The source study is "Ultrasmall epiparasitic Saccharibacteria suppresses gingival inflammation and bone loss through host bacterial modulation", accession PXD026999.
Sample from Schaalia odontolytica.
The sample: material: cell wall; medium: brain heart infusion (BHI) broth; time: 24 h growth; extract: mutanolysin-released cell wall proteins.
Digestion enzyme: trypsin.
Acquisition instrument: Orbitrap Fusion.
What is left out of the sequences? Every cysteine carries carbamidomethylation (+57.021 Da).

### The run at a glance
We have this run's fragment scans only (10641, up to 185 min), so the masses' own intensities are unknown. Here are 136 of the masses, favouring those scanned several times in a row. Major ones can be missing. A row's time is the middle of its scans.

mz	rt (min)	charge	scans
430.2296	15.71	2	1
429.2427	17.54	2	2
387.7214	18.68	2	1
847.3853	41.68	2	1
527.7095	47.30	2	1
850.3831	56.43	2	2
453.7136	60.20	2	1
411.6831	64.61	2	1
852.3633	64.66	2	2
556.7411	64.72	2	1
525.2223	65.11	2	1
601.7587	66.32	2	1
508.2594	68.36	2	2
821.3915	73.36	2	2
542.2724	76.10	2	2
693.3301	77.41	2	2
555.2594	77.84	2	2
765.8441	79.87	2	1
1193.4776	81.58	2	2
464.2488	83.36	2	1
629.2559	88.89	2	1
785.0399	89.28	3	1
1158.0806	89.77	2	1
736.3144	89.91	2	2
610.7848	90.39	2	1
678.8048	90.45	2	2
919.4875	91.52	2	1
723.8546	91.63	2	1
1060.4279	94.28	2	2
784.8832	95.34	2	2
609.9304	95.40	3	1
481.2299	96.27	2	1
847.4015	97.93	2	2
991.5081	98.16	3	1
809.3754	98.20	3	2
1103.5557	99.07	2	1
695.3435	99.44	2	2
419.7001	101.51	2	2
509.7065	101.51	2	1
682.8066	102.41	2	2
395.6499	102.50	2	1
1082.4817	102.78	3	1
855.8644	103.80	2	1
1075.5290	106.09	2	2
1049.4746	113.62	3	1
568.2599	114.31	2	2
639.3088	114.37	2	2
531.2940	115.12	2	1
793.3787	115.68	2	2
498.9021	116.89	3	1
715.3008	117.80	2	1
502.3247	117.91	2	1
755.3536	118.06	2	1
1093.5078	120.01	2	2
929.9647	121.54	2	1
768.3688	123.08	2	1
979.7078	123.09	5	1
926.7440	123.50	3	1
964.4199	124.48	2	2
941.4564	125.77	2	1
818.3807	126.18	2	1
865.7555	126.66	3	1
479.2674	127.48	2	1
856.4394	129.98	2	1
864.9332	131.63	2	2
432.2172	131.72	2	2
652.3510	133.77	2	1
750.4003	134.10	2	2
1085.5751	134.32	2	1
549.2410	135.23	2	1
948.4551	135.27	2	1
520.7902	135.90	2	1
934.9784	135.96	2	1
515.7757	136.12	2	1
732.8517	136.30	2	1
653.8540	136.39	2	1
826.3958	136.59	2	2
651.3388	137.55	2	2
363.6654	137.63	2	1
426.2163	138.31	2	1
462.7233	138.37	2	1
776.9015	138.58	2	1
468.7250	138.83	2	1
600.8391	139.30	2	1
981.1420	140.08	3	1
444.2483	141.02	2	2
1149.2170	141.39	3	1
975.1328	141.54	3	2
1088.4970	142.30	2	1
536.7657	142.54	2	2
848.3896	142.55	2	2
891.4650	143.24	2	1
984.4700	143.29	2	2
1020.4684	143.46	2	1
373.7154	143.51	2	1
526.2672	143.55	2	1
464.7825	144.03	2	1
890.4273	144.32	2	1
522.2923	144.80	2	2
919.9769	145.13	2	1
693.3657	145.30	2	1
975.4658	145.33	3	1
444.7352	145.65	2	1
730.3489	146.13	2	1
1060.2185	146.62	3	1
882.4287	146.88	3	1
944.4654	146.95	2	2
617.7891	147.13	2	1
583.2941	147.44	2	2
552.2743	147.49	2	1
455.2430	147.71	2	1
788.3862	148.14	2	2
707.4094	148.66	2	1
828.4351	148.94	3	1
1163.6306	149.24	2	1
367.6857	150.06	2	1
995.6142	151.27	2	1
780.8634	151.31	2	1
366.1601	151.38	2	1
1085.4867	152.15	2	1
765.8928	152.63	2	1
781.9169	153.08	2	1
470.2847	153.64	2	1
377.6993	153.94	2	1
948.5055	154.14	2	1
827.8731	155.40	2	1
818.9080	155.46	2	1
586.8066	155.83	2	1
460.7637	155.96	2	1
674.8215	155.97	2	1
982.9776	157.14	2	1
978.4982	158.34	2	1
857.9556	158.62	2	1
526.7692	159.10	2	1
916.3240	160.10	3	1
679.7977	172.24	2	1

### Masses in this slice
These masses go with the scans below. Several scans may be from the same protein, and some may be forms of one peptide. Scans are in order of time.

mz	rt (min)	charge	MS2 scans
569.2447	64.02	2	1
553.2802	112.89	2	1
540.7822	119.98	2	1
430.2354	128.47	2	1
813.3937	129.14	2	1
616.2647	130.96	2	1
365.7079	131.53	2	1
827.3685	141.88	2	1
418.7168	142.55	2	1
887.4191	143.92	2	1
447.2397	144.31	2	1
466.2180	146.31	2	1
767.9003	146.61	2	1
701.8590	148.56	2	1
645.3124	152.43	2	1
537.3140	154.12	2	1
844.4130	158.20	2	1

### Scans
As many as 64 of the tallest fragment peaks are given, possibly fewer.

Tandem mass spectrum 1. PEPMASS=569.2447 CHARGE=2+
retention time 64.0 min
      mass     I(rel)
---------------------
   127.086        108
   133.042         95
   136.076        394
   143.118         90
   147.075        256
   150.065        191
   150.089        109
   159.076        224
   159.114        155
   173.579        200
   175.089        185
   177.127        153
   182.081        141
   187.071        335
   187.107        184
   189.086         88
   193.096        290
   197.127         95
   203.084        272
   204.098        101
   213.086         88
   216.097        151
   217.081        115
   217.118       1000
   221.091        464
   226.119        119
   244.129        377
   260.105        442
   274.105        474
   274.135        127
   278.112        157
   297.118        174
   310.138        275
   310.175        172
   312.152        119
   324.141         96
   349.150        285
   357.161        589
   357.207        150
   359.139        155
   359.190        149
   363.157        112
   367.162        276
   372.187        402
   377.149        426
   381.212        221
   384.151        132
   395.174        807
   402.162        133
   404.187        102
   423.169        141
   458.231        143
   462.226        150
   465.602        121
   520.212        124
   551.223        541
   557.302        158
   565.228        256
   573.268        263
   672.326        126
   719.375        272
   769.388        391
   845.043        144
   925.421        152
Top candidate: DASQYPVCPT 0.90
Fragment matches: 217.118 [y2] | 357.161 [PVC internal] | 274.105 [b3] | 377.149 [y3] | 136.076 [immonium Y] | 187.071 [b2] | 573.268 [y5] | 565.228 [b5] | 159.076 [a2] | 359.139 [y3-H2O] | 402.162 [b4] | 384.151 [b4-H2O] | 133.042 [immonium C(cam)]

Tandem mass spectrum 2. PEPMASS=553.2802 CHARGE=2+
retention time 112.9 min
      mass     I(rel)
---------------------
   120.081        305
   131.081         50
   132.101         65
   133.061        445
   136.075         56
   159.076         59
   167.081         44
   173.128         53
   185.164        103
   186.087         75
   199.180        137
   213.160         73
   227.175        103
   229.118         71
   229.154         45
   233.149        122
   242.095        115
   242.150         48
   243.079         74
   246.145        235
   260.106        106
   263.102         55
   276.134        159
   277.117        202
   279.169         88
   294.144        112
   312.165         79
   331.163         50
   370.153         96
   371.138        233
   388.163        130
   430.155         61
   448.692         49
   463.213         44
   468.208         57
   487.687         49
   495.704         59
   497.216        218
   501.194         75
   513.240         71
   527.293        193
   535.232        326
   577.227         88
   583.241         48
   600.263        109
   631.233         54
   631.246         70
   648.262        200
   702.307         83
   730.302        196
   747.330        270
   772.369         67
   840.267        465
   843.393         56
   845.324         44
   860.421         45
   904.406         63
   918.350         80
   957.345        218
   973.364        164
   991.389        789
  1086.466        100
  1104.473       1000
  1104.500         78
Top candidate: FDENAAVIIN 0.99
Fragment matches: 133.061 [y1] | 120.081 [immonium F] | 747.330 [b7] | 246.145 [y2] | 648.262 [b6] | 730.302 [b7-NH3] | 577.227 [b5] | 229.118 [y2-NH3] | 430.155 [DENA internal] | 843.393 [b8-NH3] | 263.102 [b2] | 631.233 [b6-NH3] | 242.150 [AAV internal] | 860.421 [b8]

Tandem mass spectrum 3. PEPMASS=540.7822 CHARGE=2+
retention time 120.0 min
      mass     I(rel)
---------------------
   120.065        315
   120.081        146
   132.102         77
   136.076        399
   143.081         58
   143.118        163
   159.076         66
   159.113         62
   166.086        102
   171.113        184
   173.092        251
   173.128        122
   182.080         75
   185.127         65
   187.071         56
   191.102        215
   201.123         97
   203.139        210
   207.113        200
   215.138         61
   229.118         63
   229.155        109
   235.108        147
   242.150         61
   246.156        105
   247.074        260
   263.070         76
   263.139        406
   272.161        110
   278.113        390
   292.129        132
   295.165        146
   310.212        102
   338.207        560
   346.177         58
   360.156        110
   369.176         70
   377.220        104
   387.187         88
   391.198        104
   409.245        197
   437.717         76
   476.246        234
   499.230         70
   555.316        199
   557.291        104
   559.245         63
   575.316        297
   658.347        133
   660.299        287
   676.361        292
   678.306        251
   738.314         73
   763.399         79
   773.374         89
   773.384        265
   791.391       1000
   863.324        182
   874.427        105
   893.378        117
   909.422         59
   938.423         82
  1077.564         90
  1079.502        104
Top candidate: YAGIGDTIVAT 0.99
Fragment matches: 791.391 [b8] | 136.076 [immonium Y] | 120.065 [y1] | 660.299 [b7-H2O] | 773.384 [b8-H2O] | 173.092 [y2-H2O] | 678.306 [b7] | 191.102 [y2] | 207.113 [a2] | 235.108 [b2] | 658.347 [y7-H2O] | 292.129 [b3] | 272.161 [y3-H2O] | 387.187 [IGDT internal] | 763.399 [a8] | 559.245 [b6-H2O] | 242.150 [AGI internal]

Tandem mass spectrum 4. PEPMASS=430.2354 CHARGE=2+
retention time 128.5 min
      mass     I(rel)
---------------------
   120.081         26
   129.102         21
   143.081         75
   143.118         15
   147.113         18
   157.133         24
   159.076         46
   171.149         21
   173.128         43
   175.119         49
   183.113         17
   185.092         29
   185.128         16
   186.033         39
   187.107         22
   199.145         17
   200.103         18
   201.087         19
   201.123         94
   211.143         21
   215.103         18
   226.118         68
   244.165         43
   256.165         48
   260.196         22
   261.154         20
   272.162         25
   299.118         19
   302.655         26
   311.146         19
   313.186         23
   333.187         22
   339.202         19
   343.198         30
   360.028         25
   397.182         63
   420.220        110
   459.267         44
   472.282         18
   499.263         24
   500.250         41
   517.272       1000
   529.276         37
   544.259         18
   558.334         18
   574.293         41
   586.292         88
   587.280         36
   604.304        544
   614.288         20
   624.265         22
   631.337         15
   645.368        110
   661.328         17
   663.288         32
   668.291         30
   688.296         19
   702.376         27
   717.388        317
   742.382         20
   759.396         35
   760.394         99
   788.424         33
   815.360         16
Top candidate: AAISPSTGR 0.99
Fragment matches: 517.272 [y5] | 604.304 [y6] | 717.388 [y7] | 420.220 [y4] | 201.123 [IS internal] | 586.292 [y6-H2O] | 143.081 [b2] | 175.119 [y1] | 256.165 [b3] | 159.076 [TG internal] | 173.128 [IS-CO internal] | 500.250 [y5-NH3] | 587.280 [y6-NH3] | 788.424 [y8] | 343.198 [b4] | 185.092 [SP internal] | 302.655 [y6 2+] | 272.162 [AIS internal] | 499.263 [y5-H2O] | 157.133 [AI-CO internal] | 333.187 [y3] | 183.113 [IS-H2O internal] | 185.128 [AI internal]

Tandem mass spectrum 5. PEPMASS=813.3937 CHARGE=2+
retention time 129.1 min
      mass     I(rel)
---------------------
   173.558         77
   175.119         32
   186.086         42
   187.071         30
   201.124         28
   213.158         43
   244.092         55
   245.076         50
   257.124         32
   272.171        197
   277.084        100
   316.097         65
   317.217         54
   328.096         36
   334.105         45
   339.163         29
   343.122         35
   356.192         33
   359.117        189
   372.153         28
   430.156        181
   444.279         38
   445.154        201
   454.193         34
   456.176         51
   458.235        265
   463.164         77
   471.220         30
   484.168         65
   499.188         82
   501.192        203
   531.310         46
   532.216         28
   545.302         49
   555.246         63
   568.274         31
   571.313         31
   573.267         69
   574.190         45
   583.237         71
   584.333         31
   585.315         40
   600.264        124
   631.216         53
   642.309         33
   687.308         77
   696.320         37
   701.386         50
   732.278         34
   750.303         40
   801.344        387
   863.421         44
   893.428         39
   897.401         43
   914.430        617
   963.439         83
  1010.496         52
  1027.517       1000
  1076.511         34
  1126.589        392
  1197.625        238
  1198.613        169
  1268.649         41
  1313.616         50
Top candidate: DENAAVIINNNGEPR 0.99
Fragment matches: 458.235 [y4] | 501.192 [b5] | 272.171 [y2] | 359.117 [b3] | 430.156 [b4] | 600.264 [b6] | 583.237 [b6-NH3] | 484.168 [b5-NH3] | 555.246 [y5-NH3] | 245.076 [b2] | 696.320 [b7-NH3] | 356.192 [NAAV internal] | 175.119 [y1] | 257.124 [NAA internal]

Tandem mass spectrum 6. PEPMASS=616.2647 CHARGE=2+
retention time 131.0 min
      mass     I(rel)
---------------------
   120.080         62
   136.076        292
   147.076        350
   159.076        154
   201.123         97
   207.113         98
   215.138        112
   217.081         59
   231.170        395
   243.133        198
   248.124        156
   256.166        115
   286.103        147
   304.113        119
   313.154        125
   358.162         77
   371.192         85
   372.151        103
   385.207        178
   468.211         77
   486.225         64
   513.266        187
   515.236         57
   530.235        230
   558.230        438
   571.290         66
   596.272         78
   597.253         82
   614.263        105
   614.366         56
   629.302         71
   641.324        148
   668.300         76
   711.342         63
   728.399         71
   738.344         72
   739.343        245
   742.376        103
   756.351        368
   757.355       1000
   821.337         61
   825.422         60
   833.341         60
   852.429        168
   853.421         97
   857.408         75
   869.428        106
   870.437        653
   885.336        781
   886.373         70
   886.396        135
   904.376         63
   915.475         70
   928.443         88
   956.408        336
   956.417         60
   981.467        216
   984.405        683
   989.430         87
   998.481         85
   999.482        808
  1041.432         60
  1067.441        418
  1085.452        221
Top candidate: YADAHPDDVTGA 0.60 or anything else 0.40
Fragment matches: 885.336 [b8] | 984.405 [b9] | 558.230 [b5] | 1067.441 [b10-H2O] | 147.076 [y2] | 956.408 [a9] | 136.076 [immonium Y] | 530.235 [a5] | 1085.452 [b10] | 248.124 [y3] | 207.113 [a2]

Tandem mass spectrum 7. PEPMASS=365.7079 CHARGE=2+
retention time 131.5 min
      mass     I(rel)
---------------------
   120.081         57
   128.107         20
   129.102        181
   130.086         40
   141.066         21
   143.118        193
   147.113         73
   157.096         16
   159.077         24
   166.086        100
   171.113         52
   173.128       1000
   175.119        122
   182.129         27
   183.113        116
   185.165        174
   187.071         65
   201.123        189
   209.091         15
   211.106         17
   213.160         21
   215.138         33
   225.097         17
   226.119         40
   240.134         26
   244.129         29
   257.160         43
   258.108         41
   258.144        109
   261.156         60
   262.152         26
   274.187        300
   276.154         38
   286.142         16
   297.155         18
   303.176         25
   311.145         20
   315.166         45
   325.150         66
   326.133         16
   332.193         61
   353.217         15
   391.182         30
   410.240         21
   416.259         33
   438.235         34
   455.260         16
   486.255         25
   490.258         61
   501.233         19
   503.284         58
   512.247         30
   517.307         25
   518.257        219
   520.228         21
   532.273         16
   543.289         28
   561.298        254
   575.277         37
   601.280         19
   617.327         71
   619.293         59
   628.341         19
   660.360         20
Top candidate: LVGEANK 0.85 or anything else 0.15
Fragment matches: 518.257 [y5] | 129.102 [y1-H2O] | 185.165 [a2] | 147.113 [y1] | 617.327 [y6] | 332.193 [y3] | 261.156 [y2] | 315.166 [y3-NH3] | 130.086 [y1-NH3] | 244.129 [y2-NH3] | 213.160 [b2] | 501.233 [y5-NH3]

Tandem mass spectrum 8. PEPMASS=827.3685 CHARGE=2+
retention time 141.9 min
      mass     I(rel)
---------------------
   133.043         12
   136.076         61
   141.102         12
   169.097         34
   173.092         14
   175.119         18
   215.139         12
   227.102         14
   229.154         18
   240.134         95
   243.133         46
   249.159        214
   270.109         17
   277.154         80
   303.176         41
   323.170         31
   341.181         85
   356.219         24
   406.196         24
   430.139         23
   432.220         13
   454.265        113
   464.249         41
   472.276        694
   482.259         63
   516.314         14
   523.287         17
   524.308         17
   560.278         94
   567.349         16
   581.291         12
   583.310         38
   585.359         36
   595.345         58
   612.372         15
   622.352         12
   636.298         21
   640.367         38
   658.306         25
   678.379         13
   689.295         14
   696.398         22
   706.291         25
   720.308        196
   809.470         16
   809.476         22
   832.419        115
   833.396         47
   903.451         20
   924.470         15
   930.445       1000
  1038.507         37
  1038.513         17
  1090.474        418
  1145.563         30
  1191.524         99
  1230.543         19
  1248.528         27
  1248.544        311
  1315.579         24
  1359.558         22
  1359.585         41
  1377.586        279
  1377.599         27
Top candidate: YIEGTCPICGAEGAR 0.99
Fragment matches: 930.445 [y9] | 1090.474 [y10] | 1248.544 [y12] | 1377.586 [y13] | 249.159 [a2] | 720.308 [y7] | 1191.524 [y11] | 560.278 [y6] | 277.154 [b2] | 136.076 [immonium Y] | 833.396 [y8] | 243.133 [IE internal] | 1359.585 [y13-H2O] | 303.176 [y3] | 706.291 [b6-H2O] | 406.196 [b3] | 1230.543 [y12-H2O] | 175.119 [y1] | 689.295 [y13 2+] | 432.220 [y4] | 133.043 [immonium C(cam)] | 215.139 [IE-CO internal]

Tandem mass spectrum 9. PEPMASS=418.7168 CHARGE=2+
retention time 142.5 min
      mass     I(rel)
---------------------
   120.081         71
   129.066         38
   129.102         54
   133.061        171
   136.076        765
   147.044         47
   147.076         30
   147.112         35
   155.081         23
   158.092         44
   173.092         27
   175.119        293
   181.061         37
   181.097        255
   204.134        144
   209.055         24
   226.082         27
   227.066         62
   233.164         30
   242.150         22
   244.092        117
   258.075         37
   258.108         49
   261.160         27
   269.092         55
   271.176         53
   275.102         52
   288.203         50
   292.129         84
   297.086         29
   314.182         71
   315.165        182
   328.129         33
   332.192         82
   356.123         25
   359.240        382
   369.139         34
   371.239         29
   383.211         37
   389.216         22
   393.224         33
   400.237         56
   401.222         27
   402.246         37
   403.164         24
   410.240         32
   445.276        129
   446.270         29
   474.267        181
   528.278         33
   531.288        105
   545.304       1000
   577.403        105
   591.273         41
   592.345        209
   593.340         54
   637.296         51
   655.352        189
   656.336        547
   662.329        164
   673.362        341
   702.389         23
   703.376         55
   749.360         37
Top candidate: YQADALR 0.98
Fragment matches: 545.304 [y5] | 136.076 [immonium Y] | 656.336 [y6-NH3] | 359.240 [y3] | 673.362 [y6] | 175.119 [y1] | 655.352 [y6-H2O] | 474.267 [y4] | 292.129 [b2] | 271.176 [y2-NH3] | 275.102 [b2-NH3] | 288.203 [y2] | 258.108 [ADA internal] | 158.092 [y1-NH3] | 528.278 [y5-NH3]

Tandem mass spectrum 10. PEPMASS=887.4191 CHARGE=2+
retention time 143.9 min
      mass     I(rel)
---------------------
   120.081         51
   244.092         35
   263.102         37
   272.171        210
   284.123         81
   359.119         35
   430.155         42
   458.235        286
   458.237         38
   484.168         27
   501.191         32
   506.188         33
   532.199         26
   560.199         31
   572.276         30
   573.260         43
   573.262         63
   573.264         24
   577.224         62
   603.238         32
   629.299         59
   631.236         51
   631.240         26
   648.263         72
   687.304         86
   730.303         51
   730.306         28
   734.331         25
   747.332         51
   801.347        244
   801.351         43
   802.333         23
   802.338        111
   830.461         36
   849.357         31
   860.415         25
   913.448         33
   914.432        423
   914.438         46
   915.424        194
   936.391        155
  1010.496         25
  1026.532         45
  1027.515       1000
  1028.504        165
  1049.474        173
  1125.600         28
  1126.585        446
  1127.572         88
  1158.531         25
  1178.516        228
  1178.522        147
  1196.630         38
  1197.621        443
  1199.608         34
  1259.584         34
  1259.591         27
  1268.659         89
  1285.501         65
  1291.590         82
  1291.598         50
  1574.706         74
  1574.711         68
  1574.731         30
Relative to scan 2, this peptide measures about 668.28 Da heavier. The peaks in common include that scan's b2, b5, b6, b7 and b8. Moved by the same mass: scan 2's y1 to 801.347 (y7 here), y2 to 914.432 (y8 here).
Top candidate: FDENAAVIINNN[+0.9840]GEPR 0.85 or anything else 0.15
Fragment matches: 1027.515 [y9] | 1126.585 [y10] | 1197.621 [y11] | 914.432 [y8] | 458.235 [y4] | 801.347 [y7] | 272.171 [y2] | 1268.659 [y12] | 687.304 [y6] | 284.123 [GEP internal] | 648.263 [b6] | 573.262 [y5] | 577.224 [b5] | 631.236 [b6-NH3] | 747.332 [b7] | 120.081 [immonium F] | 430.155 [DENA internal] | 263.102 [b2] | 359.119 [DEN internal] | 244.092 [EN internal] | 506.188 [b4] | 560.199 [b5-NH3] | 730.306 [b7-NH3] | 860.415 [b8] | 1010.496 [y9-NH3]

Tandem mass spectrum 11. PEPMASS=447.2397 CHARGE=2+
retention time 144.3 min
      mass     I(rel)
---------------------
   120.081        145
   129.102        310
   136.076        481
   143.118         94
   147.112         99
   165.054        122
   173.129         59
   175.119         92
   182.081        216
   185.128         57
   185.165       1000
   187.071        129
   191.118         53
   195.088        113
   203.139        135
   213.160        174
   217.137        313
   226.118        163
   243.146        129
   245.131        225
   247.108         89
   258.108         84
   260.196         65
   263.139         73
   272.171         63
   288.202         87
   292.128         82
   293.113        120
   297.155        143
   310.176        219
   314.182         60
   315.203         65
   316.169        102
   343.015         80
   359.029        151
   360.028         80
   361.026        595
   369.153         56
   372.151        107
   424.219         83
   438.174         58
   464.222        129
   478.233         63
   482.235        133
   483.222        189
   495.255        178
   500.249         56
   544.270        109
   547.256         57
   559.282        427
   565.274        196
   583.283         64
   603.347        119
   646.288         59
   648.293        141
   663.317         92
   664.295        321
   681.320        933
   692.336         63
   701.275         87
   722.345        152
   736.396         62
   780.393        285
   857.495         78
Compared with scan 7, the neutral mass is about 163.06 Da heavier. Recurring here: that scan's b2. Shifted by that mass: that scan's y1 to 310.176 (y2 here), y2 to 424.219 (y3 here), y3 to 495.255 (y4 here), y5 to 681.320 (y6 here), y6 to 780.393 (y7 here).
Top candidate: LVGEANKY 0.99
Fragment matches: 185.165 [a2] | 681.320 [y6] | 136.076 [immonium Y] | 664.295 [y6-NH3] | 780.393 [y7] | 310.176 [y2] | 182.081 [y1] | 495.255 [y4] | 213.160 [b2] | 372.151 [GEAN internal] | 258.108 [GEA internal] | 424.219 [y3] | 478.233 [y4-NH3] | 314.182 [ANK internal]

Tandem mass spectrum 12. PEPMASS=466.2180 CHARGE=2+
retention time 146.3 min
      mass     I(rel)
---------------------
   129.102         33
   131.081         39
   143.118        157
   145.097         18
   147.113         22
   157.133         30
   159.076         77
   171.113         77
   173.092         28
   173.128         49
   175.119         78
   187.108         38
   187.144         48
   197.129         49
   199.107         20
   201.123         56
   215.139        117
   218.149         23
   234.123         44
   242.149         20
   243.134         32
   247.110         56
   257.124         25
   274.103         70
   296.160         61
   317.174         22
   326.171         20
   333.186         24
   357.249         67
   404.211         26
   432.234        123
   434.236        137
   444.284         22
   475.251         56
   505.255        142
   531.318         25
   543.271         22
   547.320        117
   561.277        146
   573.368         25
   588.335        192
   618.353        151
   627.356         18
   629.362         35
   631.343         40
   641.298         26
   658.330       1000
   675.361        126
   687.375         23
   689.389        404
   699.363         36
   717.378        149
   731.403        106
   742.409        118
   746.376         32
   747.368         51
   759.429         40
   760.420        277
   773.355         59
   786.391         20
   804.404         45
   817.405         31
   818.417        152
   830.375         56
Top candidate: TGDPEAWR 0.99
Fragment matches: 658.330 [y5] | 561.277 [y4] | 432.234 [y3] | 175.119 [y1] | 159.076 [b2] | 274.103 [b3] | 773.355 [y6] | 830.375 [y7] | 131.081 [a2] | 641.298 [y5-NH3] | 543.271 [y4-H2O]

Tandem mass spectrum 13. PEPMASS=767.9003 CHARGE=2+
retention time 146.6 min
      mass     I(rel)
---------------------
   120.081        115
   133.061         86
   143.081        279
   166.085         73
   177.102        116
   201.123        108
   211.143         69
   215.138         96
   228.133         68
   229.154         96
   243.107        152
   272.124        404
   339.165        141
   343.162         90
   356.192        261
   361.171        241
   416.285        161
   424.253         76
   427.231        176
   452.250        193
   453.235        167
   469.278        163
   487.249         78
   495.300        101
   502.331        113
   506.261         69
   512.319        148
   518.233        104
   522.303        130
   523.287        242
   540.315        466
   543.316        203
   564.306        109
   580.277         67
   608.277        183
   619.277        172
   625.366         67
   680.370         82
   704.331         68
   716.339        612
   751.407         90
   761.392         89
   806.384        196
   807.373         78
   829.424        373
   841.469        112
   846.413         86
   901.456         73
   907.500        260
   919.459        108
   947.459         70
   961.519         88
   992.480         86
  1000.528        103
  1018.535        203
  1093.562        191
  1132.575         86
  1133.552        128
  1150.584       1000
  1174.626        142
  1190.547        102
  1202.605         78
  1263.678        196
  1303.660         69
Top candidate: AAELGGEGVAHPITVN 0.99
Fragment matches: 1150.584 [y12] | 272.124 [b3] | 143.081 [b2] | 907.500 [y9] | 1018.535 [y10-H2O] | 543.316 [y5] | 1263.678 [y13] | 1093.562 [y11] | 1174.626 [a13] | 1133.552 [y12-NH3] | 751.407 [y7] | 343.162 [GEGV internal] | 133.061 [y1] | 1132.575 [y12-H2O] | 992.480 [b11] | 680.370 [y6] | 1202.605 [b13] | 1303.660 [b14] | 228.133 [LGG internal]

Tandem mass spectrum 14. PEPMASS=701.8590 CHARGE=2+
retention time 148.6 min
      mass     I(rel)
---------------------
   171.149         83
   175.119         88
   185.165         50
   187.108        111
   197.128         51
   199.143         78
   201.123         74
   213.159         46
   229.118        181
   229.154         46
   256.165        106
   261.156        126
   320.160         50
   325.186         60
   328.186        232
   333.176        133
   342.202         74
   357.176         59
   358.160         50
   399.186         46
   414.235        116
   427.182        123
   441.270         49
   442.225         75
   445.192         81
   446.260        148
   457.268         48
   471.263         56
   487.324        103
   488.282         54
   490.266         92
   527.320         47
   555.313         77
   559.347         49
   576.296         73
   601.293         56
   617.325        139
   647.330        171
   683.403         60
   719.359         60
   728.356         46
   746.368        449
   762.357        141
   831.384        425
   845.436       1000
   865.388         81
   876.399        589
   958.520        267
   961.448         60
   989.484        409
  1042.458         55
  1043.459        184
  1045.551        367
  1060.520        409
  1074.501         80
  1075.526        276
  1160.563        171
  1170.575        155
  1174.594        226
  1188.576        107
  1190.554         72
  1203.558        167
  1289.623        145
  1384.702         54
Top candidate: LDESIVEEELAR 0.99
Fragment matches: 845.436 [y7] | 746.368 [y6] | 1045.551 [y9] | 958.520 [y8] | 1174.594 [y10] | 229.118 [b2] | 1289.623 [y11] | 617.325 [y5] | 427.182 [b4-H2O] | 175.119 [y1] | 445.192 [b4] | 342.202 [IVE internal] | 201.123 [a2] | 488.282 [y4] | 358.160 [b3] | 728.356 [y6-H2O]

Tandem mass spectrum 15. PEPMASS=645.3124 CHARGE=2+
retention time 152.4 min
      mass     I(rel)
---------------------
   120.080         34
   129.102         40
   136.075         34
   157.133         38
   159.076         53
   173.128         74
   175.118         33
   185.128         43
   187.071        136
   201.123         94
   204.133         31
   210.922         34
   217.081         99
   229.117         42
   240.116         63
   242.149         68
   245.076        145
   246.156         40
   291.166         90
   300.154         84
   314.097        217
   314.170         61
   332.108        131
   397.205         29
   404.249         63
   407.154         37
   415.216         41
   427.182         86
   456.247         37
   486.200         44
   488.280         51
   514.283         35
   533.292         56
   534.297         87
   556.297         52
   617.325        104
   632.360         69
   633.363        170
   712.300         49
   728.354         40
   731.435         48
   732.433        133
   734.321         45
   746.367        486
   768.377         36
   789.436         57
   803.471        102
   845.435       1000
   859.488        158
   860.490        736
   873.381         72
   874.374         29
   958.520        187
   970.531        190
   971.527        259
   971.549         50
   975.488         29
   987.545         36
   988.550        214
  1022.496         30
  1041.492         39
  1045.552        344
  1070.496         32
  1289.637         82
Compared with scan 14, this peptide measures about 113.09 Da lighter. Shared peaks include scan 14's y1, y4, y5, y6, y7, y8 and y9. Moved by the same mass: scan 14's b4 to 332.108 (b3 here).
Top candidate: DESIVEEELAR 0.99
Fragment matches: 845.435 [y7] | 746.367 [y6] | 1045.552 [y9] | 314.097 [b3-H2O] | 958.520 [y8] | 245.076 [b2] | 332.108 [b3] | 617.325 [y5] | 217.081 [a2] | 201.123 [SI internal] | 427.182 [b4-H2O] | 173.128 [SI-CO internal] | 314.170 [ELA internal] | 488.280 [y4] | 185.128 [LA internal] | 229.117 [VE internal] | 246.156 [y2] | 728.354 [y6-H2O] | 157.133 [LA-CO internal] | 175.118 [y1]

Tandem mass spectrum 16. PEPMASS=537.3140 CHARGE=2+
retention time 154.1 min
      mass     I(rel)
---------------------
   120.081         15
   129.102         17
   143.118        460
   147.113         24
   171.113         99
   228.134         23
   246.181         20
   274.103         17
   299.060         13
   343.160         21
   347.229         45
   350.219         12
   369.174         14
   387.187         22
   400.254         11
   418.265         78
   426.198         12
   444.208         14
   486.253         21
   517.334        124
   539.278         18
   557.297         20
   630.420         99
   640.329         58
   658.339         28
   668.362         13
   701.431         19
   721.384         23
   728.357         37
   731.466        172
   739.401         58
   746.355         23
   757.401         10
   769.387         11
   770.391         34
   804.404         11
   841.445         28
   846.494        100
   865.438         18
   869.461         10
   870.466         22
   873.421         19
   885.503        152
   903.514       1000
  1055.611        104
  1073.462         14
Top candidate: GIGDTIVATVK 0.99
Fragment matches: 903.514 [y9] | 143.118 [a2] | 731.466 [y7] | 885.503 [y9-H2O] | 517.334 [y5] | 846.494 [y8] | 630.420 [y6] | 171.113 [b2] | 418.265 [y4] | 347.229 [y3] | 147.113 [y1] | 228.134 [b3] | 387.187 [IGDT internal] | 343.160 [b4] | 246.181 [y2] | 557.297 [b6] | 539.278 [b6-H2O] | 274.103 [GDT internal] | 129.102 [y1-H2O] | 444.208 [b5] | 426.198 [b5-H2O] | 400.254 [y4-H2O]

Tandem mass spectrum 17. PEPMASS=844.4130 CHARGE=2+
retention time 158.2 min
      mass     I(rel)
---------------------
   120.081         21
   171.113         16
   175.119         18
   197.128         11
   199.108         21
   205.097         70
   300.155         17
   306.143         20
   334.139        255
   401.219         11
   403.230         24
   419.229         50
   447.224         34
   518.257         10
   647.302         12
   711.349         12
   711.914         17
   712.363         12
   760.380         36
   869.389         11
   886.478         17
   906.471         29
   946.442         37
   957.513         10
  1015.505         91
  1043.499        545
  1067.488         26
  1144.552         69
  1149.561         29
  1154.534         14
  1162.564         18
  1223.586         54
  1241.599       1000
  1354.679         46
Top candidate: FGEIPTPGELEDIDR 0.99
Fragment matches: 1241.599 [y11] | 1043.499 [y9] | 334.139 [b3] | 205.097 [b2] | 1144.552 [y10] | 1223.586 [y11-H2O] | 419.229 [a4] | 1354.679 [y12] | 946.442 [y8] | 760.380 [y6] | 447.224 [b4] | 403.230 [y3] | 120.081 [immonium F] | 199.108 [PT internal] | 306.143 [a3] | 175.119 [y1] | 300.155 [GEI internal] | 171.113 [PT-CO internal] | 647.302 [y5] | 518.257 [y4]

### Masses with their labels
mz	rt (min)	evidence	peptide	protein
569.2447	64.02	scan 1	DASQYPVCPT	DUF3039 domain-containing protein (A0A0V8RQT5)
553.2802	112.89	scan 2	FDENAAVIIN	rplN
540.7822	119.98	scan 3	YAGIGDTIVAT	rplN
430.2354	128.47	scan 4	AAISPSTGR	metG
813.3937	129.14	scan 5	DENAAVIINNNGEPR	rplN
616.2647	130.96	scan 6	YADAHPDDVTGA (uncertain)	metG, if the peptide is right
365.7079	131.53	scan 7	LVGEANK	metG
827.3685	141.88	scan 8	YIEGTCPICGAEGAR	metG
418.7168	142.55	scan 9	YQADALR	metG
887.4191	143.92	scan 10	FDENAAVIINNN[+0.9840]GEPR	rplN
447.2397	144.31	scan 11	LVGEANKY	metG
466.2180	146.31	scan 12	TGDPEAWR	metG
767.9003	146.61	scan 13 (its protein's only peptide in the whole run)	AAELGGEGVAHPITVN	KR domain-containing protein (A0A0V8S058) (rests on one peptide)
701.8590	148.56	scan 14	LDESIVEEELAR	metG
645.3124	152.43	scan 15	DESIVEEELAR	metG
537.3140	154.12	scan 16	GIGDTIVATVK	rplN
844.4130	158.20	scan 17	FGEIPTPGELEDIDR	metG

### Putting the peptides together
- Scans 2, 3, 5, 10 and 16: 5 peptides of Large ribosomal subunit protein uL14 (rplN, A0A0V8RY17). These scans cover residues 32-44 and 79-94 of its 122 residues.
- Scans 4, 7, 8, 9, 11, 12, 14, 15 and 17: 9 peptides of Methionine--tRNA ligase (metG, A0A2I1I1C3). These scans cover residues 124-132, 138-152, 274-281, 366-372, 419-433, 465-472 and 590-601 of its 613 residues. Scan 6 may belong here too.